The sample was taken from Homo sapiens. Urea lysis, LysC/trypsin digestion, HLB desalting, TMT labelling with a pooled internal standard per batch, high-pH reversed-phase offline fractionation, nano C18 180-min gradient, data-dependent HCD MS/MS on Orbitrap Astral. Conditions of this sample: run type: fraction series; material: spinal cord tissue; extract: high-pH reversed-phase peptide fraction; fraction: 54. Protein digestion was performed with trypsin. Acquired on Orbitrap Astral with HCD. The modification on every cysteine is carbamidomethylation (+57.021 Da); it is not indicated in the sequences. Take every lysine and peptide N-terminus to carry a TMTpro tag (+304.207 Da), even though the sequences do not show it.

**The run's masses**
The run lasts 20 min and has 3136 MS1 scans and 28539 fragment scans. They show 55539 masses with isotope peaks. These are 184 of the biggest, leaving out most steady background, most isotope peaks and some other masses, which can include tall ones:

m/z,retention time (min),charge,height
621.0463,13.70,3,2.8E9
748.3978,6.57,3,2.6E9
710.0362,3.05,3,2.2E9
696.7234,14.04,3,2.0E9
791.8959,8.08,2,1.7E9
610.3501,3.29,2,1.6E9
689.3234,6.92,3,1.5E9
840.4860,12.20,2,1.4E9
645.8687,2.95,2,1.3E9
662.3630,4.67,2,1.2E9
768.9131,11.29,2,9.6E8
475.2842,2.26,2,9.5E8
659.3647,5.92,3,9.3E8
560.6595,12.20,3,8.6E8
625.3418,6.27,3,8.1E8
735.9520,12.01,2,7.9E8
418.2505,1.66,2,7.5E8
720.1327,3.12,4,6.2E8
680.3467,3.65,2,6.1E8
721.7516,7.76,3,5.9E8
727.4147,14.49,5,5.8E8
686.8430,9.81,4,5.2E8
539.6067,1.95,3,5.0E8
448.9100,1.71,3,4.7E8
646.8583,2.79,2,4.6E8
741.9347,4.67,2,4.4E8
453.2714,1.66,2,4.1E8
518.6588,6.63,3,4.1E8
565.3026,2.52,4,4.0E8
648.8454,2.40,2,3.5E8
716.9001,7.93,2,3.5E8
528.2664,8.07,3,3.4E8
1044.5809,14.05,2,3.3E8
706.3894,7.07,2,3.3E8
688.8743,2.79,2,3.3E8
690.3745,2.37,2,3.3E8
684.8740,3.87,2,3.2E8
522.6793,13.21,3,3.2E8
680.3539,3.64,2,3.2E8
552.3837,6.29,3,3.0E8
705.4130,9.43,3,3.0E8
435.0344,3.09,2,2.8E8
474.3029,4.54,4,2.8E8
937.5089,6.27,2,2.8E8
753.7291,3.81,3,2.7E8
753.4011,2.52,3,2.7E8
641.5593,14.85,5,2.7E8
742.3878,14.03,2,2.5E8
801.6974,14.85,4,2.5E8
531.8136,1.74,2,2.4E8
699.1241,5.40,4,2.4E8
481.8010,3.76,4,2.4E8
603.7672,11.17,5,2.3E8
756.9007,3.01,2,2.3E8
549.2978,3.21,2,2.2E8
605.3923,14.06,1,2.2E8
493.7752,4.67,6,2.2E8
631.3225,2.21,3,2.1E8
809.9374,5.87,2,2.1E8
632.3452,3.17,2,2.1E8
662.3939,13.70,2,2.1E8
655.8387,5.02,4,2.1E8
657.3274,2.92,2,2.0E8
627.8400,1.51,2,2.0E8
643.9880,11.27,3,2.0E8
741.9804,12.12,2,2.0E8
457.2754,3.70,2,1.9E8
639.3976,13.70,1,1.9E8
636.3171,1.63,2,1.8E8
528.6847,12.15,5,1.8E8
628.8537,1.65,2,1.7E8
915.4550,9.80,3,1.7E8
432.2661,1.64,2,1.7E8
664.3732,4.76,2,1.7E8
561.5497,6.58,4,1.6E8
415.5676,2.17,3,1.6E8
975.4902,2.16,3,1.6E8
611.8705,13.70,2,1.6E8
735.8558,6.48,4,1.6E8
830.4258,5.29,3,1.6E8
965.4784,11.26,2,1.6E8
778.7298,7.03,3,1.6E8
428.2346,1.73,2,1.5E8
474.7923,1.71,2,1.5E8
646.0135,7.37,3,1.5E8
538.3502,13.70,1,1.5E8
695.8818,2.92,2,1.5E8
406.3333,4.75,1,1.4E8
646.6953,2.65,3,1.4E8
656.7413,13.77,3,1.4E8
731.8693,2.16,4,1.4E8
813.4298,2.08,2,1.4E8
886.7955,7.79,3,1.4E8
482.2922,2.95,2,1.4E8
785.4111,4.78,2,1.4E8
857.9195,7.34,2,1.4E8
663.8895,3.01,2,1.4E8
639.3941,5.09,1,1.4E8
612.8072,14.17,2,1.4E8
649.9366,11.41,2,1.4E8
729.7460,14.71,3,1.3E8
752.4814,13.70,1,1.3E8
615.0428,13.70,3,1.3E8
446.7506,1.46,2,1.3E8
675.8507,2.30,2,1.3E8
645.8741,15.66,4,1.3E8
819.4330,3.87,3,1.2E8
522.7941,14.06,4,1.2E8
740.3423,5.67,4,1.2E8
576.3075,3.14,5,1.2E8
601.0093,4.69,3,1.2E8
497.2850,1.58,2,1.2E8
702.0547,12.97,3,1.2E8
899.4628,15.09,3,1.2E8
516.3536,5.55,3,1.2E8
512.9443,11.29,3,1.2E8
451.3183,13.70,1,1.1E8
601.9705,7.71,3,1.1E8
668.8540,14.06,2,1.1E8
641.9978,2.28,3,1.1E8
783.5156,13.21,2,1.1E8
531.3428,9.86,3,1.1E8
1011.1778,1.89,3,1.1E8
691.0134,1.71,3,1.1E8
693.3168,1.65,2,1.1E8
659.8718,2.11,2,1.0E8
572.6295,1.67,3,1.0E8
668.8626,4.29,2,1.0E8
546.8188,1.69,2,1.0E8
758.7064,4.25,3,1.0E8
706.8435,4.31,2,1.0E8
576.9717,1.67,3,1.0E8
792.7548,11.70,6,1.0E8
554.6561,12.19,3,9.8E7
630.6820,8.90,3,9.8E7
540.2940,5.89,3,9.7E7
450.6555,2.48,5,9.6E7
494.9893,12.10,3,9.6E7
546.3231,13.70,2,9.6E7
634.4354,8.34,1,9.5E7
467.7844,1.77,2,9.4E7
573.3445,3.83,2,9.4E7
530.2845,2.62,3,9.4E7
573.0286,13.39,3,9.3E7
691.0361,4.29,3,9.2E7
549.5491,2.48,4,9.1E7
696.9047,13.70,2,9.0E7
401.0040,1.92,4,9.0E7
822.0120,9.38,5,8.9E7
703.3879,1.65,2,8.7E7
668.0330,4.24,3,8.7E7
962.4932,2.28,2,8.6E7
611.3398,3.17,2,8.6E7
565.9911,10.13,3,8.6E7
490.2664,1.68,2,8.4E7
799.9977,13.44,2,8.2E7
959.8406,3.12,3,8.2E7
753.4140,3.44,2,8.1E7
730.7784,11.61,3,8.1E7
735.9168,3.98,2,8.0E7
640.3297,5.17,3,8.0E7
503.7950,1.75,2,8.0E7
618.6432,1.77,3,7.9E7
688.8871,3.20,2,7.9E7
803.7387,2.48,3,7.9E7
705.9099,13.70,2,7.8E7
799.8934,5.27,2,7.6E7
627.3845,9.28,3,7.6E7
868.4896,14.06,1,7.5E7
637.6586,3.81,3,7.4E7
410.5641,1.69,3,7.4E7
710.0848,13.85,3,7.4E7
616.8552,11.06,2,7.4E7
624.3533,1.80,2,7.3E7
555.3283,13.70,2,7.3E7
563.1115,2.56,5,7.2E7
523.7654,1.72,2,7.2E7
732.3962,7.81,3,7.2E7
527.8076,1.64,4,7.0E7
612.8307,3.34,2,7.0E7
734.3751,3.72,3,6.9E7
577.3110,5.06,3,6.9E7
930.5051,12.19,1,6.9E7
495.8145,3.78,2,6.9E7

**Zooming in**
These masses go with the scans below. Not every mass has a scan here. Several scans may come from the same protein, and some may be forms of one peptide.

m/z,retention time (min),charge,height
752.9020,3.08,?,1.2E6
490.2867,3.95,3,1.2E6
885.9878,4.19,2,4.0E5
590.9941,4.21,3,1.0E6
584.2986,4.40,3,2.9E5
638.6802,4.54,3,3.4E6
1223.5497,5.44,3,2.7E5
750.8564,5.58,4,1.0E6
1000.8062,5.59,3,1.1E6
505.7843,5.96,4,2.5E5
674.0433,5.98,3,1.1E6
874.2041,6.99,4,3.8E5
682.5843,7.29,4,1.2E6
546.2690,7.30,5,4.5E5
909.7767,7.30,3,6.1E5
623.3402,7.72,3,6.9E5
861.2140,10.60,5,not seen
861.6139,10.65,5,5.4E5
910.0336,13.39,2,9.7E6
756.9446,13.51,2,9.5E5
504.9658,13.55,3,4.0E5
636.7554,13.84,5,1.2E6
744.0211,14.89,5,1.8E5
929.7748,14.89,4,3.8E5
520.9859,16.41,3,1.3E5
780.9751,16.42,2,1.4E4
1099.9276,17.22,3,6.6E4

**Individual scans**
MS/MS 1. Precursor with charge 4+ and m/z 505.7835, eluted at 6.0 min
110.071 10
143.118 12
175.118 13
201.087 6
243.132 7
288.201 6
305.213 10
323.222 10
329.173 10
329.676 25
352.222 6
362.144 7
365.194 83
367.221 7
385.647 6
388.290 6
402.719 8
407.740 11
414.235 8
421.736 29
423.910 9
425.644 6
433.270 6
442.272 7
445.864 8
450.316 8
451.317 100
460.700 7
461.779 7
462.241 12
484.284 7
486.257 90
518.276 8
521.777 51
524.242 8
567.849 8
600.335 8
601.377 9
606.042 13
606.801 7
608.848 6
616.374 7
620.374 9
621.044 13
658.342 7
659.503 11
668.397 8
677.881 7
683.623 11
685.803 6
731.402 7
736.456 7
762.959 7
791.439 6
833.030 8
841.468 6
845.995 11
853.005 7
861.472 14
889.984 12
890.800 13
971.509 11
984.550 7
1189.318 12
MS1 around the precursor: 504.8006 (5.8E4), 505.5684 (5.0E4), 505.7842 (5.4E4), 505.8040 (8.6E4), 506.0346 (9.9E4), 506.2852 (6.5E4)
Top candidate: HSEALEALEN[Deamidated]GIK (confidence 90%)
What each peak is: y1 = 451.317; y4 = 736.456; b1 = 442.272; b3 = 658.342; b3++ = 329.676; b4++ = 365.194; b5++ = 421.736; b6 = 971.509; b6++ = 486.257; b7++ = 521.777; internal EA = 201.087; internal LE = 243.132; immonium H = 110.071; whole tag = 305.213

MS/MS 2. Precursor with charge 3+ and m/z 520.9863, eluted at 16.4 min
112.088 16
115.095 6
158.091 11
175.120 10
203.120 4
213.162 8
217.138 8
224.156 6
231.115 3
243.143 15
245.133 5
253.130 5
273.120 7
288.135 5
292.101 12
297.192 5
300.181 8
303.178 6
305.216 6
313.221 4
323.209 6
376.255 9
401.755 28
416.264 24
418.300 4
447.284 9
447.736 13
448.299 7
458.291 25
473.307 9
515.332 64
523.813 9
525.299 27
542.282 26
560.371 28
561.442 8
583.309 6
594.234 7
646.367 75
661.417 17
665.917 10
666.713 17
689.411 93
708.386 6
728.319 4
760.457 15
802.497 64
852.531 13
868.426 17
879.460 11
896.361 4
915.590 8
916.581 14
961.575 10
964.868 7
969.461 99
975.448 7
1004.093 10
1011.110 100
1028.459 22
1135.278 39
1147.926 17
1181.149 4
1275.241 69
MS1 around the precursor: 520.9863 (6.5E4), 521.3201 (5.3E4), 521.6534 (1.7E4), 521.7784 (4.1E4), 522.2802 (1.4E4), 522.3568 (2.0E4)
Top candidate: AAIELLMVLAGR (confidence 99%)
What each peak is: y1 = 175.120; y3 = 303.178; y4 = 416.264; y5 = 515.332; y6 = 646.367; b1 = 376.255; b2 = 447.284; b3 = 560.371; b4 = 689.411; b5 = 802.497; b6 = 915.590; y1-NH3 = 158.091; a4 = 661.417; immonium R-NH3 = 112.088; whole tag = 305.216

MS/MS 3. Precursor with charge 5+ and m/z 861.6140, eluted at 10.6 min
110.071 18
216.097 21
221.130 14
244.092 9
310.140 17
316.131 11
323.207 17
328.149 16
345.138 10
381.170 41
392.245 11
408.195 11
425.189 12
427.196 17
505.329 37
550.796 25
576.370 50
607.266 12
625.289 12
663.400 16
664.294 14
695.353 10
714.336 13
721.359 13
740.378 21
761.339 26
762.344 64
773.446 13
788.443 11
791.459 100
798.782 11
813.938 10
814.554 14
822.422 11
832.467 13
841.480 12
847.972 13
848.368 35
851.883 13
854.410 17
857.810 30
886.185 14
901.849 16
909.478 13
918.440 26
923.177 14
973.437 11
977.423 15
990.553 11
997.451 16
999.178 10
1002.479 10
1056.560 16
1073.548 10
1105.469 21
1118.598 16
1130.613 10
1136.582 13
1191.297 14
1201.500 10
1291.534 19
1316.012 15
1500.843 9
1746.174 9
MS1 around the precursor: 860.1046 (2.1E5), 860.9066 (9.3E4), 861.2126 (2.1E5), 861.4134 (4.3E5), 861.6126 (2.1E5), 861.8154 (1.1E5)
Top candidate: SLASQPTELNSEVLEQSQQSTSLTFGEGAESPGGQSCR at M+3 (confidence 90%)
What each peak is: y5 = 607.266; y6 = 664.294; y7 = 761.339; y7++ = 381.170; y8 = 848.368; y9 = 977.423; y11 = 1105.469; y13 = 1291.534; b1 = 392.245; b2 = 505.329; b3 = 576.370; b4 = 663.400; b5 = 791.459; b8 = 1118.598; b5-H2O = 773.446; internal GEG = 244.092; internal PTE-H2O = 310.140; internal PTE = 328.149; internal EQS = 345.138; internal PGGQS = 427.196; y7 isotope = 762.344

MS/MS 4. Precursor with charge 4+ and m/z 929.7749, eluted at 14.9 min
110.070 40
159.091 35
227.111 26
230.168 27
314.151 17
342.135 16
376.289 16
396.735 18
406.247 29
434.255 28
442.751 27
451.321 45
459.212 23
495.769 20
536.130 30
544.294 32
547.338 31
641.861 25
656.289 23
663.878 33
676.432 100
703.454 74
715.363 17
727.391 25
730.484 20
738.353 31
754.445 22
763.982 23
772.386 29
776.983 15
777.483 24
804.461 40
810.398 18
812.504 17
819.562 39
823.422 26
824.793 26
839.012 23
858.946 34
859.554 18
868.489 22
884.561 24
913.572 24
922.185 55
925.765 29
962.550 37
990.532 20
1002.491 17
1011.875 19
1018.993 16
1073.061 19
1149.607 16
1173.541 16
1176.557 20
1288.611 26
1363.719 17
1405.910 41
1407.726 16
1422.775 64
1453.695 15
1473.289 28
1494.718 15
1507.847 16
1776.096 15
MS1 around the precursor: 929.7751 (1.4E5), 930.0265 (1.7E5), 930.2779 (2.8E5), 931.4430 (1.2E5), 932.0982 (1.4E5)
Top candidate: EIWAWGTGCQLGLITTAFPVTKPQK at M+1 (confidence 90%)
What each peak is: y1 = 451.321; y3 = 676.432; y7 = 1405.910; y7++ = 703.454; y8++ = 776.983; y9++ = 812.504; y11++ = 913.572; b1 = 434.255; b2 = 547.338; b4 = 804.461; b5 = 990.532; immonium W = 159.091; y8++ isotope = 777.483

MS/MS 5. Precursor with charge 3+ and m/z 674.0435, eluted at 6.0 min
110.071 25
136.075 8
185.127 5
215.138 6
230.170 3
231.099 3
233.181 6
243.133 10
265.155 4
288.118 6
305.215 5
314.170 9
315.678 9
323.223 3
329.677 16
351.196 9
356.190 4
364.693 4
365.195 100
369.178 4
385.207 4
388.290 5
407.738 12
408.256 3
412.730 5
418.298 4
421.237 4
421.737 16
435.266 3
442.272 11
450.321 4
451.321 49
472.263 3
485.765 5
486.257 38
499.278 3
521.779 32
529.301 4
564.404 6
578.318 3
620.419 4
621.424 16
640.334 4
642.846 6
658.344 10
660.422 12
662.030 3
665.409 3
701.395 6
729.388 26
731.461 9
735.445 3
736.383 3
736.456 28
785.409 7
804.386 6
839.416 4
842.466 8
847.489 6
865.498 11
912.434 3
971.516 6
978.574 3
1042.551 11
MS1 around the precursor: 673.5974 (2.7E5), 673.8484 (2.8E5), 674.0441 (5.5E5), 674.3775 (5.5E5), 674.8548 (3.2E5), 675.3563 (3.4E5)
Same neutral mass as scan 1, in a different charge state and at about the same time. Recurring here: scan 1's b3++, b4++, b5++, b6, b6++, b7++, y1 and y4.
Top candidate: HSEALEALEN[Deamidated]GIK (confidence 99%)
What each peak is: y1 = 451.321; y2 = 564.404; y3 = 621.424; y4 = 736.456; y5 = 865.498; y6 = 978.574; b1 = 442.272; b2 = 529.301; b2++ = 265.155; b3 = 658.344; b3++ = 329.677; b4 = 729.388; b4++ = 365.195; b5 = 842.466; b5++ = 421.737; b6 = 971.516; b6++ = 486.257; b7 = 1042.551; b7++ = 521.779; b8++ = 578.318; b9++ = 642.846; b12++ = 785.409; y5-H2O = 847.489; b3-H2O = 640.334; b4-H2O++ = 356.190; b5-H2O++ = 412.730; internal AL = 185.127; internal LE-CO = 215.138; internal LE = 243.133; internal SEA = 288.118; internal EAL = 314.170; internal ALEA = 385.207; immonium H = 110.071; whole tag = 305.215

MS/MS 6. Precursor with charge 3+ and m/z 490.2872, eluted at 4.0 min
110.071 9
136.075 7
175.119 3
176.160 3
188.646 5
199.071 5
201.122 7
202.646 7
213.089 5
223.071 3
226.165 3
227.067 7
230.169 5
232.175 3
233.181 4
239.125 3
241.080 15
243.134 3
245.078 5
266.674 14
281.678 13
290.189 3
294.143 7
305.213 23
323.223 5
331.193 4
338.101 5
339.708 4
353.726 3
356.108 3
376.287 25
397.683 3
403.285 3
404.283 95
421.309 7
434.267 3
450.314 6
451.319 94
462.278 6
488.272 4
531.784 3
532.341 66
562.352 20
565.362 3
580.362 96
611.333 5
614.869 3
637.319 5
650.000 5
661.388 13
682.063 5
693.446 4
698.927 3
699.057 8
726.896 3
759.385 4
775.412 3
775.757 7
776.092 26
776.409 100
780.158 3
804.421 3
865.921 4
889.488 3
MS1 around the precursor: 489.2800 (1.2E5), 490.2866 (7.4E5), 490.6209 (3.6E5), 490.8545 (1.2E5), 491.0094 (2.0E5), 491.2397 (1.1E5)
Top candidate: VGAEDIEK (confidence 99%)
What each peak is: y1 = 451.319; y1++ = 226.165; y2 = 580.362; y3 = 693.446; b1 = 404.283; b3 = 532.341; b4 = 661.388; b5 = 776.409; b6 = 889.488; y2-H2O = 562.352; y2-H2O++ = 281.678; a1 = 376.287; internal ED-H2O = 227.067; internal IE = 243.134; internal ED = 245.078; whole tag = 305.213

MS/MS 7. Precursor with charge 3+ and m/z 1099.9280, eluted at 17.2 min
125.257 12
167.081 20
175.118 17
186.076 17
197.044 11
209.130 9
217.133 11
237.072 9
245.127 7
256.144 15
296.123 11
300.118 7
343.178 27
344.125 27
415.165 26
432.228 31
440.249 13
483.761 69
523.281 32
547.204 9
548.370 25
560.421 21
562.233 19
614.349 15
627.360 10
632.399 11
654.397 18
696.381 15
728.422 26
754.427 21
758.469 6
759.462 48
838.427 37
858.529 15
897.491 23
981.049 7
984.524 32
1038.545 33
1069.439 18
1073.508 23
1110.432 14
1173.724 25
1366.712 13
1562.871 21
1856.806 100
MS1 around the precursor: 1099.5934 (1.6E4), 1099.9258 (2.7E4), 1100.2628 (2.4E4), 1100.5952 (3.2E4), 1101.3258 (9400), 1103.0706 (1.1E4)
Top candidate: SFGTTVSPWVVPMDALMPFAVPNPK at M+1 (confidence 90%)
What each peak is: y2 = 548.370; y4 = 759.462; y5 = 858.529; b6 = 897.491; b7 = 984.524; b10 = 1366.712

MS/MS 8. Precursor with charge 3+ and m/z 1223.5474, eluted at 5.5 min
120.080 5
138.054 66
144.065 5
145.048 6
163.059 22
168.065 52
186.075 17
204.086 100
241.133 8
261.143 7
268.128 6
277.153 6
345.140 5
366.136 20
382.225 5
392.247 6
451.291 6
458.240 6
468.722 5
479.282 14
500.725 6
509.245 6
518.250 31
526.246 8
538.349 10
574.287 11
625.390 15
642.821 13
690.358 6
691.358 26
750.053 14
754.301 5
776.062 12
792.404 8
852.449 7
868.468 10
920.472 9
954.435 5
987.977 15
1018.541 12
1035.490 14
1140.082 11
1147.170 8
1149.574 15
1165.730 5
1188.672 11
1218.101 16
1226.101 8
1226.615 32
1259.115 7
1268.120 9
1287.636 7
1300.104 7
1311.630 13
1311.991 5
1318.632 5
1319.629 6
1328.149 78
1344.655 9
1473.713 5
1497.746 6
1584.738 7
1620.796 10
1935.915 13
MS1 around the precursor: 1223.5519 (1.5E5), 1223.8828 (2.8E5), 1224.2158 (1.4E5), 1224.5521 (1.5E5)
Top candidate: SSPDTQDLYCLN[Glycan:HexNAc2Hex5]ESSK (confidence 90%)
What each peak is: y2 = 538.349; y3 = 625.390; y5 = 868.468; b1 = 392.247; b2 = 479.282; b4 = 691.358; b5 = 792.404; b6 = 920.472; b7 = 1035.490; b9 = 1311.630; b11 = 1584.738; y8-NH3 = 1287.636; a2 = 451.291; HexNAc fragment = 138.054; HexNAc fragment = 144.065; HexNAc-2H2O = 168.065; HexNAc-H2O = 186.075; HexNAc = 204.086; HexHexNAc = 366.136; Y0++ = 1226.615; Y1++ = 1328.149; internal LY = 277.153; internal DTQ = 345.140

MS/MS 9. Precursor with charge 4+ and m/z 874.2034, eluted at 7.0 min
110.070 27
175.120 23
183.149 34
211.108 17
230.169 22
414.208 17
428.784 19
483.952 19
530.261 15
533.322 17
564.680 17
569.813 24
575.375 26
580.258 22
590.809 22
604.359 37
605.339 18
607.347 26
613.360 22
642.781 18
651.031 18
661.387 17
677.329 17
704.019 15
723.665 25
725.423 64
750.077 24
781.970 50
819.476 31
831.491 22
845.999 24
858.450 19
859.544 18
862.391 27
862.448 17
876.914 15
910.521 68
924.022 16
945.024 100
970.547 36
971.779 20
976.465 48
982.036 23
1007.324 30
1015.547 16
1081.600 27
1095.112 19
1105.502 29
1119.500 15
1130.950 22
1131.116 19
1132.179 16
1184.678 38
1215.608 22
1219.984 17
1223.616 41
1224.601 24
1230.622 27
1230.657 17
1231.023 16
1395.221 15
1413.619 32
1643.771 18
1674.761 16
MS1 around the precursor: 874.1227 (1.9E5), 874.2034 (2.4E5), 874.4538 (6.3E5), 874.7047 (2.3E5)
Top candidate: RAPLRPEVPEIQECPIAQESLESQEQR (confidence 90%)
What each peak is: y1 = 175.120; y8 = 976.465; y9 = 1105.502; y14 = 1674.761; b10++ = 725.423; b10+++ = 483.952; b11++ = 781.970; b12++ = 845.999; b13++ = 910.521; b13+++ = 607.347; b17++ = 1131.116; y3-H2O = 414.208; b14-NH3++ = 982.036

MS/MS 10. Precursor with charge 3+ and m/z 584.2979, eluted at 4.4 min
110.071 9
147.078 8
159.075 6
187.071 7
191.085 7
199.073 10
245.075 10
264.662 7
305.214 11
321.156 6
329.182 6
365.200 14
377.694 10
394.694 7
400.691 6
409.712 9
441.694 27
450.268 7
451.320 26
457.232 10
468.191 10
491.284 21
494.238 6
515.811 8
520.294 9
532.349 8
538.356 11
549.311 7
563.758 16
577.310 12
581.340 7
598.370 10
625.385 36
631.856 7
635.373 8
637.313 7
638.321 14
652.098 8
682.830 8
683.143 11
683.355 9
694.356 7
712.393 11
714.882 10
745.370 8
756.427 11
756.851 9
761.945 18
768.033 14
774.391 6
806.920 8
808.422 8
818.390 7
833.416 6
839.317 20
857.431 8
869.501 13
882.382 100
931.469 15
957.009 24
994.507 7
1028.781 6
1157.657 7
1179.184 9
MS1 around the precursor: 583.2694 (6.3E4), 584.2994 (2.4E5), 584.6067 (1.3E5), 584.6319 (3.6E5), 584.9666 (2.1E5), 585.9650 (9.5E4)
Top candidate: ADM[Oxidation]EDLMSSK (confidence 99%)
What each peak is: y1 = 451.320; y2 = 538.356; y3 = 625.385; y4 = 756.427; y5 = 869.501; b2 = 491.284; b3 = 638.321; b5 = 882.382; b5-CH4SO = 818.390; b6-CH4SO = 931.469; whole tag = 305.214

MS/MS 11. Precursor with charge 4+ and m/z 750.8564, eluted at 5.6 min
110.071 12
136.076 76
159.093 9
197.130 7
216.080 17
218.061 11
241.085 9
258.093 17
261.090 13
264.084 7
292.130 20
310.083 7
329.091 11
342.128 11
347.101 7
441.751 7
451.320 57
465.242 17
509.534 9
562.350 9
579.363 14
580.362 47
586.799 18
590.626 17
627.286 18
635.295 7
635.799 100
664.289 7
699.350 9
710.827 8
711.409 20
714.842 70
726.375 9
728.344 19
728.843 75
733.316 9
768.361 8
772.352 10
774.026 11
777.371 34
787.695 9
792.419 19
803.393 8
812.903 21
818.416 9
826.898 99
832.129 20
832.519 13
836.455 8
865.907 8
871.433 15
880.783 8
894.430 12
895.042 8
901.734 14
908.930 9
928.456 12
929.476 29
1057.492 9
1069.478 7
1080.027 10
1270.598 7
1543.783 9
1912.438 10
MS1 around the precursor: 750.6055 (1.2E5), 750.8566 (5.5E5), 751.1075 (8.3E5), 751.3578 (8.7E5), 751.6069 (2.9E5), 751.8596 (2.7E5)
Top candidate: TQSGNHPEDWPVYQEGCMEK (confidence 99%)
What each peak is: y1 = 451.320; y2 = 580.362; y3 = 711.409; y4 = 871.433; y5 = 928.456; y6 = 1057.492; y11++ = 865.907; b5 = 792.419; b6 = 929.476; b6++ = 465.242; b9 = 1270.598; b9++ = 635.799; b10++ = 728.843; b11++ = 777.371; b12++ = 826.898; y2-H2O = 562.350; b9-NH3++ = 627.286; b11-H2O++ = 768.361; internal PV = 197.130; internal GC = 218.061; internal ME = 261.090; internal YQ = 292.130; internal EGC-H2O = 329.091; internal PED = 342.128; internal EGC = 347.101; immonium H = 110.071; immonium Y = 136.076; immonium W = 159.093

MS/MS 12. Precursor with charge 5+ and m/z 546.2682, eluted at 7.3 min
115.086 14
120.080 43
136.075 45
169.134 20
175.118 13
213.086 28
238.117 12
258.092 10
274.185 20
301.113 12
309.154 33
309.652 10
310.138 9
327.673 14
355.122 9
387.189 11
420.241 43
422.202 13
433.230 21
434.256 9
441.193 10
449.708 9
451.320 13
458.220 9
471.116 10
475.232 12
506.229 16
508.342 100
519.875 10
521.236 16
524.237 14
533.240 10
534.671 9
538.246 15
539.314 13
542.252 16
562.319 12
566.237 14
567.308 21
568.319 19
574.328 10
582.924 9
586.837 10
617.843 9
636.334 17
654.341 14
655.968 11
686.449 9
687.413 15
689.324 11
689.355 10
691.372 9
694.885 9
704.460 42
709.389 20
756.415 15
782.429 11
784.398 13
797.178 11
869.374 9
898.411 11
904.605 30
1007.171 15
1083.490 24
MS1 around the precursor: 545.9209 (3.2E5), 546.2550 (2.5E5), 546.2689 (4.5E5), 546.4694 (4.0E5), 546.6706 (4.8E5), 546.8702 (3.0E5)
Top candidate: DFSEDQGYPDPPNPCPVGK (confidence 90%)
What each peak is: y1 = 451.320; y2 = 508.342; y4 = 704.460; b1 = 420.241; b2 = 567.308; b3 = 654.341; b5 = 898.411; b7 = 1083.490; y4-H2O = 686.449; b3-H2O = 636.334; a2 = 539.314; internal DQG = 301.113; internal PPN = 309.154; internal PDP = 310.138; internal PDPPN = 521.236; internal PPNPC = 566.237; immonium F = 120.080; immonium Y = 136.075

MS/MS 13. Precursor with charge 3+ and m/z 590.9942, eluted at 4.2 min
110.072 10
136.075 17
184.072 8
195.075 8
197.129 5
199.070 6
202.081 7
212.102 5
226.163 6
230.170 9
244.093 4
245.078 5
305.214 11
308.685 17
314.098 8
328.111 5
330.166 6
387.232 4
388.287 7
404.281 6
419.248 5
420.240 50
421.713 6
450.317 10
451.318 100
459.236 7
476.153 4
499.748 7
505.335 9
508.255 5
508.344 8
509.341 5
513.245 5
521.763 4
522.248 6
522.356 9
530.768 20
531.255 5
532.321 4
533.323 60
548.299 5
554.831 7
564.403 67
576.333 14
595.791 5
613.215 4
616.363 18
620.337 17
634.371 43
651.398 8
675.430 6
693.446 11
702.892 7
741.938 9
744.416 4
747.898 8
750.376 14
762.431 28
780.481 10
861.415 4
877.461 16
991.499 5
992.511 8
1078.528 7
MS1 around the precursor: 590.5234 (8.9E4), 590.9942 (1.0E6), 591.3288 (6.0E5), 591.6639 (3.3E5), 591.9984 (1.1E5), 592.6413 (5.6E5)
Top candidate: DITQDNSELK (confidence 99%)
What each peak is: y1 = 451.318; y1++ = 226.163; y2 = 564.403; y3 = 693.446; y4 = 780.481; b1 = 420.240; b2 = 533.323; b3 = 634.371; b4 = 762.431; b5 = 877.461; b6 = 991.499; b7 = 1078.528; y3-H2O = 675.430; y6-NH3 = 992.511; b3-H2O = 616.363; b4-H2O = 744.416; internal NS-H2O = 184.072; internal NS = 202.081; internal QD = 244.093; internal SEL = 330.166; whole tag = 305.214

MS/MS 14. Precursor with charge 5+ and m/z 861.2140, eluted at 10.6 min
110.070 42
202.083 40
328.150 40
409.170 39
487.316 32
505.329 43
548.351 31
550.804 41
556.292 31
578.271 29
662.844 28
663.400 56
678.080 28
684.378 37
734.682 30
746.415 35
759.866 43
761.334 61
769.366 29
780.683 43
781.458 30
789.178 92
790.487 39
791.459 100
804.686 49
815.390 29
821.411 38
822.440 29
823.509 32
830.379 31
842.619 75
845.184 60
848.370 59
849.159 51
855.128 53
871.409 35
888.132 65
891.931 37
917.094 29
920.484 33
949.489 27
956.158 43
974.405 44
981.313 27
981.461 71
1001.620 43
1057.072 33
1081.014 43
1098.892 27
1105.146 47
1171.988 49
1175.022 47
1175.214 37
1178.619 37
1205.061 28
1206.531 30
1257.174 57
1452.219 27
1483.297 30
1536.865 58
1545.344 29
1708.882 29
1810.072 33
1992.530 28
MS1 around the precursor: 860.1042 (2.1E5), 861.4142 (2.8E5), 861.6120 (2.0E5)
Top candidate: SLASQPTELNSEVLEQSQQSTSLTFGEGAESPGGQSCR at M+1 (confidence 60%)
What each peak is: y7 = 761.334; y8 = 848.370; b2 = 505.329; b4 = 663.400; b5 = 791.459; b2-H2O = 487.316

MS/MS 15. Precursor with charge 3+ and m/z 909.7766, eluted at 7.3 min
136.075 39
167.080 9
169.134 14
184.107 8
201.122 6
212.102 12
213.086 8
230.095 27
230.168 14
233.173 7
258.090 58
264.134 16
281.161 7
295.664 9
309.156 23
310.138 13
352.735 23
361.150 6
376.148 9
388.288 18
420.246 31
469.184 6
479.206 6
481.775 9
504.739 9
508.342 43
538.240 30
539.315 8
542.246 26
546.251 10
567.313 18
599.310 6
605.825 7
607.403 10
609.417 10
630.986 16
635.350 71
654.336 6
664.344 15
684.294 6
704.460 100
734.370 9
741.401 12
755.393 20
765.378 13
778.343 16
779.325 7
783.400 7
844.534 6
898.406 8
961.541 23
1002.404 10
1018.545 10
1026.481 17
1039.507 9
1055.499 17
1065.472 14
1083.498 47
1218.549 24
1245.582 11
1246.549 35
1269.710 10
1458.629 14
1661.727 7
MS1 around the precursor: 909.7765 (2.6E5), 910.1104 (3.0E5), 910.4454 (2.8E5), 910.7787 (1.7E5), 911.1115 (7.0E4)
The same neutral mass as scan 12, at another charge and at about the same time. Shared peaks include scan 12's b1, b2, b3, b5, b7, y2 and y4.
Top candidate: DFSEDQGYPDPPNPCPVGK (confidence 99%)
What each peak is: y2 = 508.342; y3 = 607.403; y4 = 704.460; y4++ = 352.735; y6 = 961.541; y9 = 1269.710; y9++ = 635.350; y11++ = 741.401; b1 = 420.246; b2 = 567.313; b3 = 654.336; b5 = 898.406; b6 = 1026.481; b7 = 1083.498; b8 = 1246.549; b10 = 1458.629; b4-H2O = 765.378; b7-H2O = 1065.472; a2 = 539.315; a7 = 1055.499; internal PN-CO = 184.107; internal PN = 212.102; internal PD = 213.086; internal PC-CO = 230.095; internal PC = 258.090; internal PPN = 309.156; internal PDP = 310.138; internal YPD = 376.148; internal PNPC = 469.184; immonium Y = 136.075

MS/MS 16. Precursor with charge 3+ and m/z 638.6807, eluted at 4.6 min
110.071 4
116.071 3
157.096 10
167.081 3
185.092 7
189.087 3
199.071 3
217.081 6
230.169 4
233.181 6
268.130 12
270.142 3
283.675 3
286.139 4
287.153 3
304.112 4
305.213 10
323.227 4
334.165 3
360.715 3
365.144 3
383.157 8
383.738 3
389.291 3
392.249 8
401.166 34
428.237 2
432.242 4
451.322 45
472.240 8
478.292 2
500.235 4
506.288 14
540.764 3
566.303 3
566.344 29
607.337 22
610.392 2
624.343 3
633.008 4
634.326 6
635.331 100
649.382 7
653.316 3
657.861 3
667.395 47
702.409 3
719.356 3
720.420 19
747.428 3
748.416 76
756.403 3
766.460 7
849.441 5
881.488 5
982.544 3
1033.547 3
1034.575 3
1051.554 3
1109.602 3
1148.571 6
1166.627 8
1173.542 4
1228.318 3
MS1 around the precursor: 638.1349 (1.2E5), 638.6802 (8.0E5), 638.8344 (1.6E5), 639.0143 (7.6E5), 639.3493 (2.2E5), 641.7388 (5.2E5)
Top candidate: SNEIPSTDVTDK (confidence 99%)
What each peak is: y1 = 451.322; y2 = 566.344; y2++ = 283.675; y3 = 667.395; y4 = 766.460; y4++ = 383.738; y5 = 881.488; y6 = 982.544; y8 = 1166.627; b1 = 392.249; b2 = 506.288; b3 = 635.331; b4 = 748.416; b7 = 1033.547; b8 = 1148.571; y3-H2O = 649.382; y5-H2O++ = 432.242; y7-H2O = 1051.554; a2 = 478.292; a3 = 607.337; a4 = 720.420; prec-NH3+++ = 633.008; internal PS-CO = 157.096; internal PS-H2O = 167.081; internal PS = 185.092; internal ST = 189.087; internal TD-H2O = 199.071; internal TD = 217.081; internal PST-H2O = 268.130; internal PST = 286.139; internal STD = 304.112; internal PSTD = 401.166; internal PSTDV = 500.235; whole tag = 305.213

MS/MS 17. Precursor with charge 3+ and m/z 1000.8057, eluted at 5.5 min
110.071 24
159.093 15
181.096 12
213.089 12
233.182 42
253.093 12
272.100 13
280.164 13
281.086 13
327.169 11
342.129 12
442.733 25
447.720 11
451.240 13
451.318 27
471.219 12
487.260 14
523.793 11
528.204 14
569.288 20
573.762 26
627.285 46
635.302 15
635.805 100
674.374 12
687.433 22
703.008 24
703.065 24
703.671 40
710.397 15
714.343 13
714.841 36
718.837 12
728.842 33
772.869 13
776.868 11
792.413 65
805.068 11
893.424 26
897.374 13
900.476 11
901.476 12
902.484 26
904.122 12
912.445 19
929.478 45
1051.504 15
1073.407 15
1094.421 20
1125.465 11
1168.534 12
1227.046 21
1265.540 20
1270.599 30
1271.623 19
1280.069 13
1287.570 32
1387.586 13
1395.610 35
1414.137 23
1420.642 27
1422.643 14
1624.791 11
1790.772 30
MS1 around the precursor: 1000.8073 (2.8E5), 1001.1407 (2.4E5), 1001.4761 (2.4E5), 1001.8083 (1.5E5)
The same neutral mass as scan 11, in a different charge state and at about the same time. The peaks in common include scan 11's b5, b6, b9, b9++, b10++ and y1.
Top candidate: TQSGNHPEDWPVYQEGCMEK (confidence 90%)
What each peak is: y1 = 451.318; y10++ = 772.869; b5 = 792.413; b6 = 929.478; b9 = 1270.599; b9++ = 635.805; b10++ = 728.842; y7-NH3 = 1168.534; b6-NH3 = 912.445; b8-H2O++ = 569.288; b9-NH3++ = 627.285; a6 = 901.476; internal PED = 342.129; immonium H = 110.071; immonium W = 159.093

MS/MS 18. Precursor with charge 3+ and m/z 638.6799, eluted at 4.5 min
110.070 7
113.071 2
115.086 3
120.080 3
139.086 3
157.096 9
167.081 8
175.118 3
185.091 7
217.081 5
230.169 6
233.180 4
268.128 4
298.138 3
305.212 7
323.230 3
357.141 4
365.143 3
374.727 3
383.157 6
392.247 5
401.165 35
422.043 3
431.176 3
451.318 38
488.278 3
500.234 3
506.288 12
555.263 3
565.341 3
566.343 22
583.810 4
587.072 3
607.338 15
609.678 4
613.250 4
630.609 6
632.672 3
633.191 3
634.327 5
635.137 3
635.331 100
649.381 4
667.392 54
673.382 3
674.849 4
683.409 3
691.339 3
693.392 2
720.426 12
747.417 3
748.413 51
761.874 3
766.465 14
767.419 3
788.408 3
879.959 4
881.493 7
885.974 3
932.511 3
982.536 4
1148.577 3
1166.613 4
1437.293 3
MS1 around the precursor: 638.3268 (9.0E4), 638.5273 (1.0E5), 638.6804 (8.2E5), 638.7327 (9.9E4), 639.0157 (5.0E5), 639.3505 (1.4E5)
Same precursor as scan 16 and at about the same time. The peaks in common include scan 16's b8, y1, y2, y3, y4, y5, y6 and y8.
Top candidate: SNEIPSTDVTDK (confidence 99%)
What each peak is: y1 = 451.318; y2 = 566.343; y3 = 667.392; y4 = 766.465; y5 = 881.493; y6 = 982.536; y8 = 1166.613; y8++ = 583.810; b1 = 392.247; b2 = 506.288; b3 = 635.331; b4 = 748.413; b6 = 932.511; b8 = 1148.577; y3-H2O = 649.381; y4-H2O++ = 374.727; b2-H2O = 488.278; a3 = 607.338; prec-H2O+++ = 632.672; internal PS-CO = 157.096; internal PS-H2O = 167.081; internal PS = 185.091; internal TD = 217.081; internal PSTD = 401.165; internal DVTD = 431.176; internal PSTDV = 500.234; whole tag = 305.212

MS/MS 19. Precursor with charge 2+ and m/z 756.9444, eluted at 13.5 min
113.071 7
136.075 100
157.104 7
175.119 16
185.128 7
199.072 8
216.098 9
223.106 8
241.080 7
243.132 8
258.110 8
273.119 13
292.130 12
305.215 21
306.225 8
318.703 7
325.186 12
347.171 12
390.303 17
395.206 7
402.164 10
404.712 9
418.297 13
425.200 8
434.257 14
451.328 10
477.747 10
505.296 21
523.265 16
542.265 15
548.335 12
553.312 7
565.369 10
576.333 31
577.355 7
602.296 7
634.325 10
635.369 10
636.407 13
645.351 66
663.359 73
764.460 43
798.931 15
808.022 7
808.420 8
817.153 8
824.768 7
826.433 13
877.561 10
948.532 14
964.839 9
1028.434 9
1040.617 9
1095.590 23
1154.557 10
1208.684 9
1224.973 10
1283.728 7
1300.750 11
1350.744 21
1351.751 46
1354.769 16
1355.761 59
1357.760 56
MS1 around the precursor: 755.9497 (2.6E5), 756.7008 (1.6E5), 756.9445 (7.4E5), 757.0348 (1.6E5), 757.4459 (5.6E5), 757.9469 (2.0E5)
Top candidate: LFAQLLQGYR (confidence 99%)
What each peak is: y1 = 175.119; y3 = 395.206; y4 = 523.265; y8 = 948.532; y9 = 1095.590; b1 = 418.297; b2 = 565.369; b3 = 636.407; b4 = 764.460; b5 = 877.561; a1 = 390.303; internal FAQ = 347.171; immonium Y = 136.075; whole tag = 305.215

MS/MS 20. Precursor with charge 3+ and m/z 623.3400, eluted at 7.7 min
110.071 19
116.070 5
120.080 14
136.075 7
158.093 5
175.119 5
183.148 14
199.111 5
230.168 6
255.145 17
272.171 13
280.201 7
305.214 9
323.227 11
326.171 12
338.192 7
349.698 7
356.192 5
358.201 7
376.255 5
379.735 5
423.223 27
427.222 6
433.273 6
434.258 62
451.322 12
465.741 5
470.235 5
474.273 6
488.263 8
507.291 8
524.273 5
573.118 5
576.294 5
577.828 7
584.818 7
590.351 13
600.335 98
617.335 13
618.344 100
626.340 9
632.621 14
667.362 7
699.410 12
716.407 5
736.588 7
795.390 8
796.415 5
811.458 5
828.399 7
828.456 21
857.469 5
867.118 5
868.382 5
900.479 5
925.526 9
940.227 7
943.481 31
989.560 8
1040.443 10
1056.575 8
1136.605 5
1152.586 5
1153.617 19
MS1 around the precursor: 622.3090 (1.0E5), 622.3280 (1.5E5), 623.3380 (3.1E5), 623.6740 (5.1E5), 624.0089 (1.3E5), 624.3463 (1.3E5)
Top candidate: EPSPPIDEVINTPR (confidence 99%)
What each peak is: y1 = 175.119; y2 = 272.171; y5 = 600.335; y6 = 699.410; y7 = 828.456; y8 = 943.481; y9 = 1056.575; y10 = 1153.617; b1 = 434.258; b3 = 618.344; b6 = 925.526; y1-NH3 = 158.093; y2-NH3 = 255.145; y3-NH3 = 356.192; y4-NH3 = 470.235; y10-NH3 = 1136.605; a3 = 590.351; prec-H2O+++ = 617.335; internal PID = 326.171; internal PPID = 423.223; internal PIDEVI = 667.362; whole tag = 305.214

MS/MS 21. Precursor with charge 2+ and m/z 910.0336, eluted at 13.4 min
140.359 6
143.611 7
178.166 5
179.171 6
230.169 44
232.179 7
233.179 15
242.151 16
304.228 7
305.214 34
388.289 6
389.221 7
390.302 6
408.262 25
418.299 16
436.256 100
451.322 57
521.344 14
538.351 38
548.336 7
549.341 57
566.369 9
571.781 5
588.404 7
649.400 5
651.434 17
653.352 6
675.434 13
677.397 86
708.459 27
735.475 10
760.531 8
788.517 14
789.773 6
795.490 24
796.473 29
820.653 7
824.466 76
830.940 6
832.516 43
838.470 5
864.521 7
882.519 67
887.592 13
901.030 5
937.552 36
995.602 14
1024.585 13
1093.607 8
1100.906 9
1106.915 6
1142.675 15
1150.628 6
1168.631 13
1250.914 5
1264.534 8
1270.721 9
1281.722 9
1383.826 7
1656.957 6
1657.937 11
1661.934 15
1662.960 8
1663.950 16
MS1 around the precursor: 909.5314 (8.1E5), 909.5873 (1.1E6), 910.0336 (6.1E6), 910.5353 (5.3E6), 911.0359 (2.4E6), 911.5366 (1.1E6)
Top candidate: MLYQTINSLK (confidence 45%); MLQYTINSLK (confidence 30%); MLYQTINLSK (confidence 15%)
What each peak is (top candidate): y1 = 451.322; y3 = 651.434; y8 = 1270.721; y9 = 1383.826; b1 = 436.256; b2 = 549.341; b7 = 1168.631; b7-H2O = 1150.628; a1 = 408.262; a2 = 521.344; prec-H2O++ = 901.030; whole tag = 305.214
Another precursor seems to contribute: LGLSLVVPGGGIK, charge 2, m/z 909.59; its peaks: b3 = 588.404; b4 = 675.434; y5 = 735.475; b5 = 788.517; b6 = 887.592

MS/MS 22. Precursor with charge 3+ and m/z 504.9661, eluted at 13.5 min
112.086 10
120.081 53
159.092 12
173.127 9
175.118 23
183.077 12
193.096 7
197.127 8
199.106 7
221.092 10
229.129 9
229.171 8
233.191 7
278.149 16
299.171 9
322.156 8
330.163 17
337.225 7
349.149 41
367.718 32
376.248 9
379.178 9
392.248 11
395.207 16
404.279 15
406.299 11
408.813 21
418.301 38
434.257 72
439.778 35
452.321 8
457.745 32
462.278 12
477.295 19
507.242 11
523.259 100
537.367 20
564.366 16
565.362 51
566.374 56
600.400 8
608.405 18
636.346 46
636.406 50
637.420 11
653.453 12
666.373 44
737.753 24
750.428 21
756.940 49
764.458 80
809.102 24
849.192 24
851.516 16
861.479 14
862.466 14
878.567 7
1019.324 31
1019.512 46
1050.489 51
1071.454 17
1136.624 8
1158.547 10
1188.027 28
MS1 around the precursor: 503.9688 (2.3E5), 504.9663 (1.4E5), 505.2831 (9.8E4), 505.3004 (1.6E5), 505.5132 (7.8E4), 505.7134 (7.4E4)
The same neutral mass as scan 19, at another charge and at about the same time. Shared peaks include scan 19's b1, b2, b3, b4, y1, y3 and y4.
Top candidate: LFAQLLQGYR (confidence 99%)
What each peak is: y1 = 175.118; y3 = 395.207; y4 = 523.259; y5 = 636.346; b1 = 418.301; b2 = 565.362; b3 = 636.406; b4 = 764.458; a2 = 537.367; a3 = 608.405; prec++ = 756.940; internal LQG = 299.171; internal QGY = 349.149; immonium R-NH3 = 112.086; immonium F = 120.081

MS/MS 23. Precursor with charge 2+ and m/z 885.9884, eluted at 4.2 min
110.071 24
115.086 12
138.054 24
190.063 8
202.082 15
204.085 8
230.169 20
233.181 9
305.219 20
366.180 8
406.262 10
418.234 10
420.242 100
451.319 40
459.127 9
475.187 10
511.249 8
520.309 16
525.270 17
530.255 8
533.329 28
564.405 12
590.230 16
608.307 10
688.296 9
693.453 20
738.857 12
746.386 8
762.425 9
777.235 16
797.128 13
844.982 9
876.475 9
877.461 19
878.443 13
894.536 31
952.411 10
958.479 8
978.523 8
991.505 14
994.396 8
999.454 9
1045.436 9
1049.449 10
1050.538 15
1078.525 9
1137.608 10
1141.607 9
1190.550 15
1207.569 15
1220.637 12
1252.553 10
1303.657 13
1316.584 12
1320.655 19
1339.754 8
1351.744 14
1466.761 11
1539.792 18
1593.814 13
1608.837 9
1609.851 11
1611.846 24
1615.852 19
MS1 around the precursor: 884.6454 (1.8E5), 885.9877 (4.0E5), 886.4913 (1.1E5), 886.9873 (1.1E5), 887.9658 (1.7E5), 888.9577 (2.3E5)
Same neutral mass as scan 13, in a different charge state and at about the same time. Recurring here: that scan's b2, b4, b5, b6, b7, y1, y2 and y3.
Top candidate: DITQDNSELK (confidence 99%)
What each peak is: y1 = 451.319; y2 = 564.405; y3 = 693.453; y5 = 894.536; y7 = 1137.608; y9 = 1351.744; b1 = 420.242; b2 = 533.329; b4 = 762.425; b5 = 877.461; b6 = 991.505; b7 = 1078.525; b8 = 1207.569; b9 = 1320.655; y8-H2O = 1220.637; b8-NH3 = 1190.550; b9-NH3 = 1303.657; a7 = 1050.538

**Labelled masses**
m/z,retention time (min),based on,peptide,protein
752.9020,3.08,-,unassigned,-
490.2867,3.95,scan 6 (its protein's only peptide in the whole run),VGAEDIEK,TNFRSF11B (rests on one peptide)
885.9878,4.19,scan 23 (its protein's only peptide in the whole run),DITQDNSELK,TAPT1 (rests on one peptide)
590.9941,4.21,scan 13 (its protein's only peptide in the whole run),DITQDNSELK,TAPT1 (rests on one peptide)
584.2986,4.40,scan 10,ADM[Oxidation]EDLMSSK,MYH10
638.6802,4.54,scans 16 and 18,SNEIPSTDVTDK,NTRK2
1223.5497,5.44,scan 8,SSPDTQDLYCLN[Glycan:HexNAc2Hex5]ESSK,NTRK2
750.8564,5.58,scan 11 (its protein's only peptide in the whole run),TQSGNHPEDWPVYQEGCMEK,CD82 (rests on one peptide)
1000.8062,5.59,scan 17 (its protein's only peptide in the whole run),TQSGNHPEDWPVYQEGCMEK,CD82 (rests on one peptide)
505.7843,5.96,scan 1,HSEALEALEN[Deamidated]GIK,FARP1
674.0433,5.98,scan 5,HSEALEALEN[Deamidated]GIK,FARP1
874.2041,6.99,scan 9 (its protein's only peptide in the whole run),RAPLRPEVPEIQECPIAQESLESQEQR,GEMIN7 (rests on one peptide)
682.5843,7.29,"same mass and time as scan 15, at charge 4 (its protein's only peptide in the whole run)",DFSEDQGYPDPPNPCPVGK,SCG5 (rests on one peptide)
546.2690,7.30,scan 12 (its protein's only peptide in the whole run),DFSEDQGYPDPPNPCPVGK,SCG5 (rests on one peptide)
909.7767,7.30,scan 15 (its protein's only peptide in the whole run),DFSEDQGYPDPPNPCPVGK,SCG5 (rests on one peptide)
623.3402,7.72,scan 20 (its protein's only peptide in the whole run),EPSPPIDEVINTPR,KPNA6 (rests on one peptide)
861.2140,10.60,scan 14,SLASQPTELNSEVLEQSQQSTSLTFGEGAESPGGQSCR at M+1 (uncertain),"FARP1, if the peptide is right"
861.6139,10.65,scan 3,SLASQPTELNSEVLEQSQQSTSLTFGEGAESPGGQSCR at M+3,FARP1
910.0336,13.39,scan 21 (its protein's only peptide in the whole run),MLYQTINSLK (only a guess),"CHI3L2, if the peptide is right (rests on one peptide)"
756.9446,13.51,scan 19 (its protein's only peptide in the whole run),LFAQLLQGYR,SBF1 (rests on one peptide)
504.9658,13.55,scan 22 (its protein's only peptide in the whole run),LFAQLLQGYR,SBF1 (rests on one peptide)
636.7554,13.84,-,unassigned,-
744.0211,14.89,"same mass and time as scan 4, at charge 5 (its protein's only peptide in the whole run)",EIWAWGTGCQLGLITTAFPVTKPQK at M+1,ALS2 (rests on one peptide)
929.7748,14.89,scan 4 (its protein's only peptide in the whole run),EIWAWGTGCQLGLITTAFPVTKPQK at M+1,ALS2 (rests on one peptide)
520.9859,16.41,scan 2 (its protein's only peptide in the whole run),AAIELLMVLAGR,FBXL8 (rests on one peptide)
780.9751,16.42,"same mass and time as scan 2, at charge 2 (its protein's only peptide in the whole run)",AAIELLMVLAGR,FBXL8 (rests on one peptide)
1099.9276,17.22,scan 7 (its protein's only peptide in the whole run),SFGTTVSPWVVPMDALMPFAVPNPK at M+1,FAH (rests on one peptide)

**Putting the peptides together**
- Scans 1, 3 and 5: 2 peptides of FERM, ARHGEF and pleckstrin domain-containing protein 1 (FARP1, Q9Y4F1). These scans cover residues 373-410 and 644-656 of its 1045 residues. Scan 14 may belong here too.
- Scans 8, 16 and 18: 2 peptides of BDNF/NT-3 growth factors receptor (NTRK2, Q16620). These scans cover residues 167-182 and 414-425 of its 822 residues.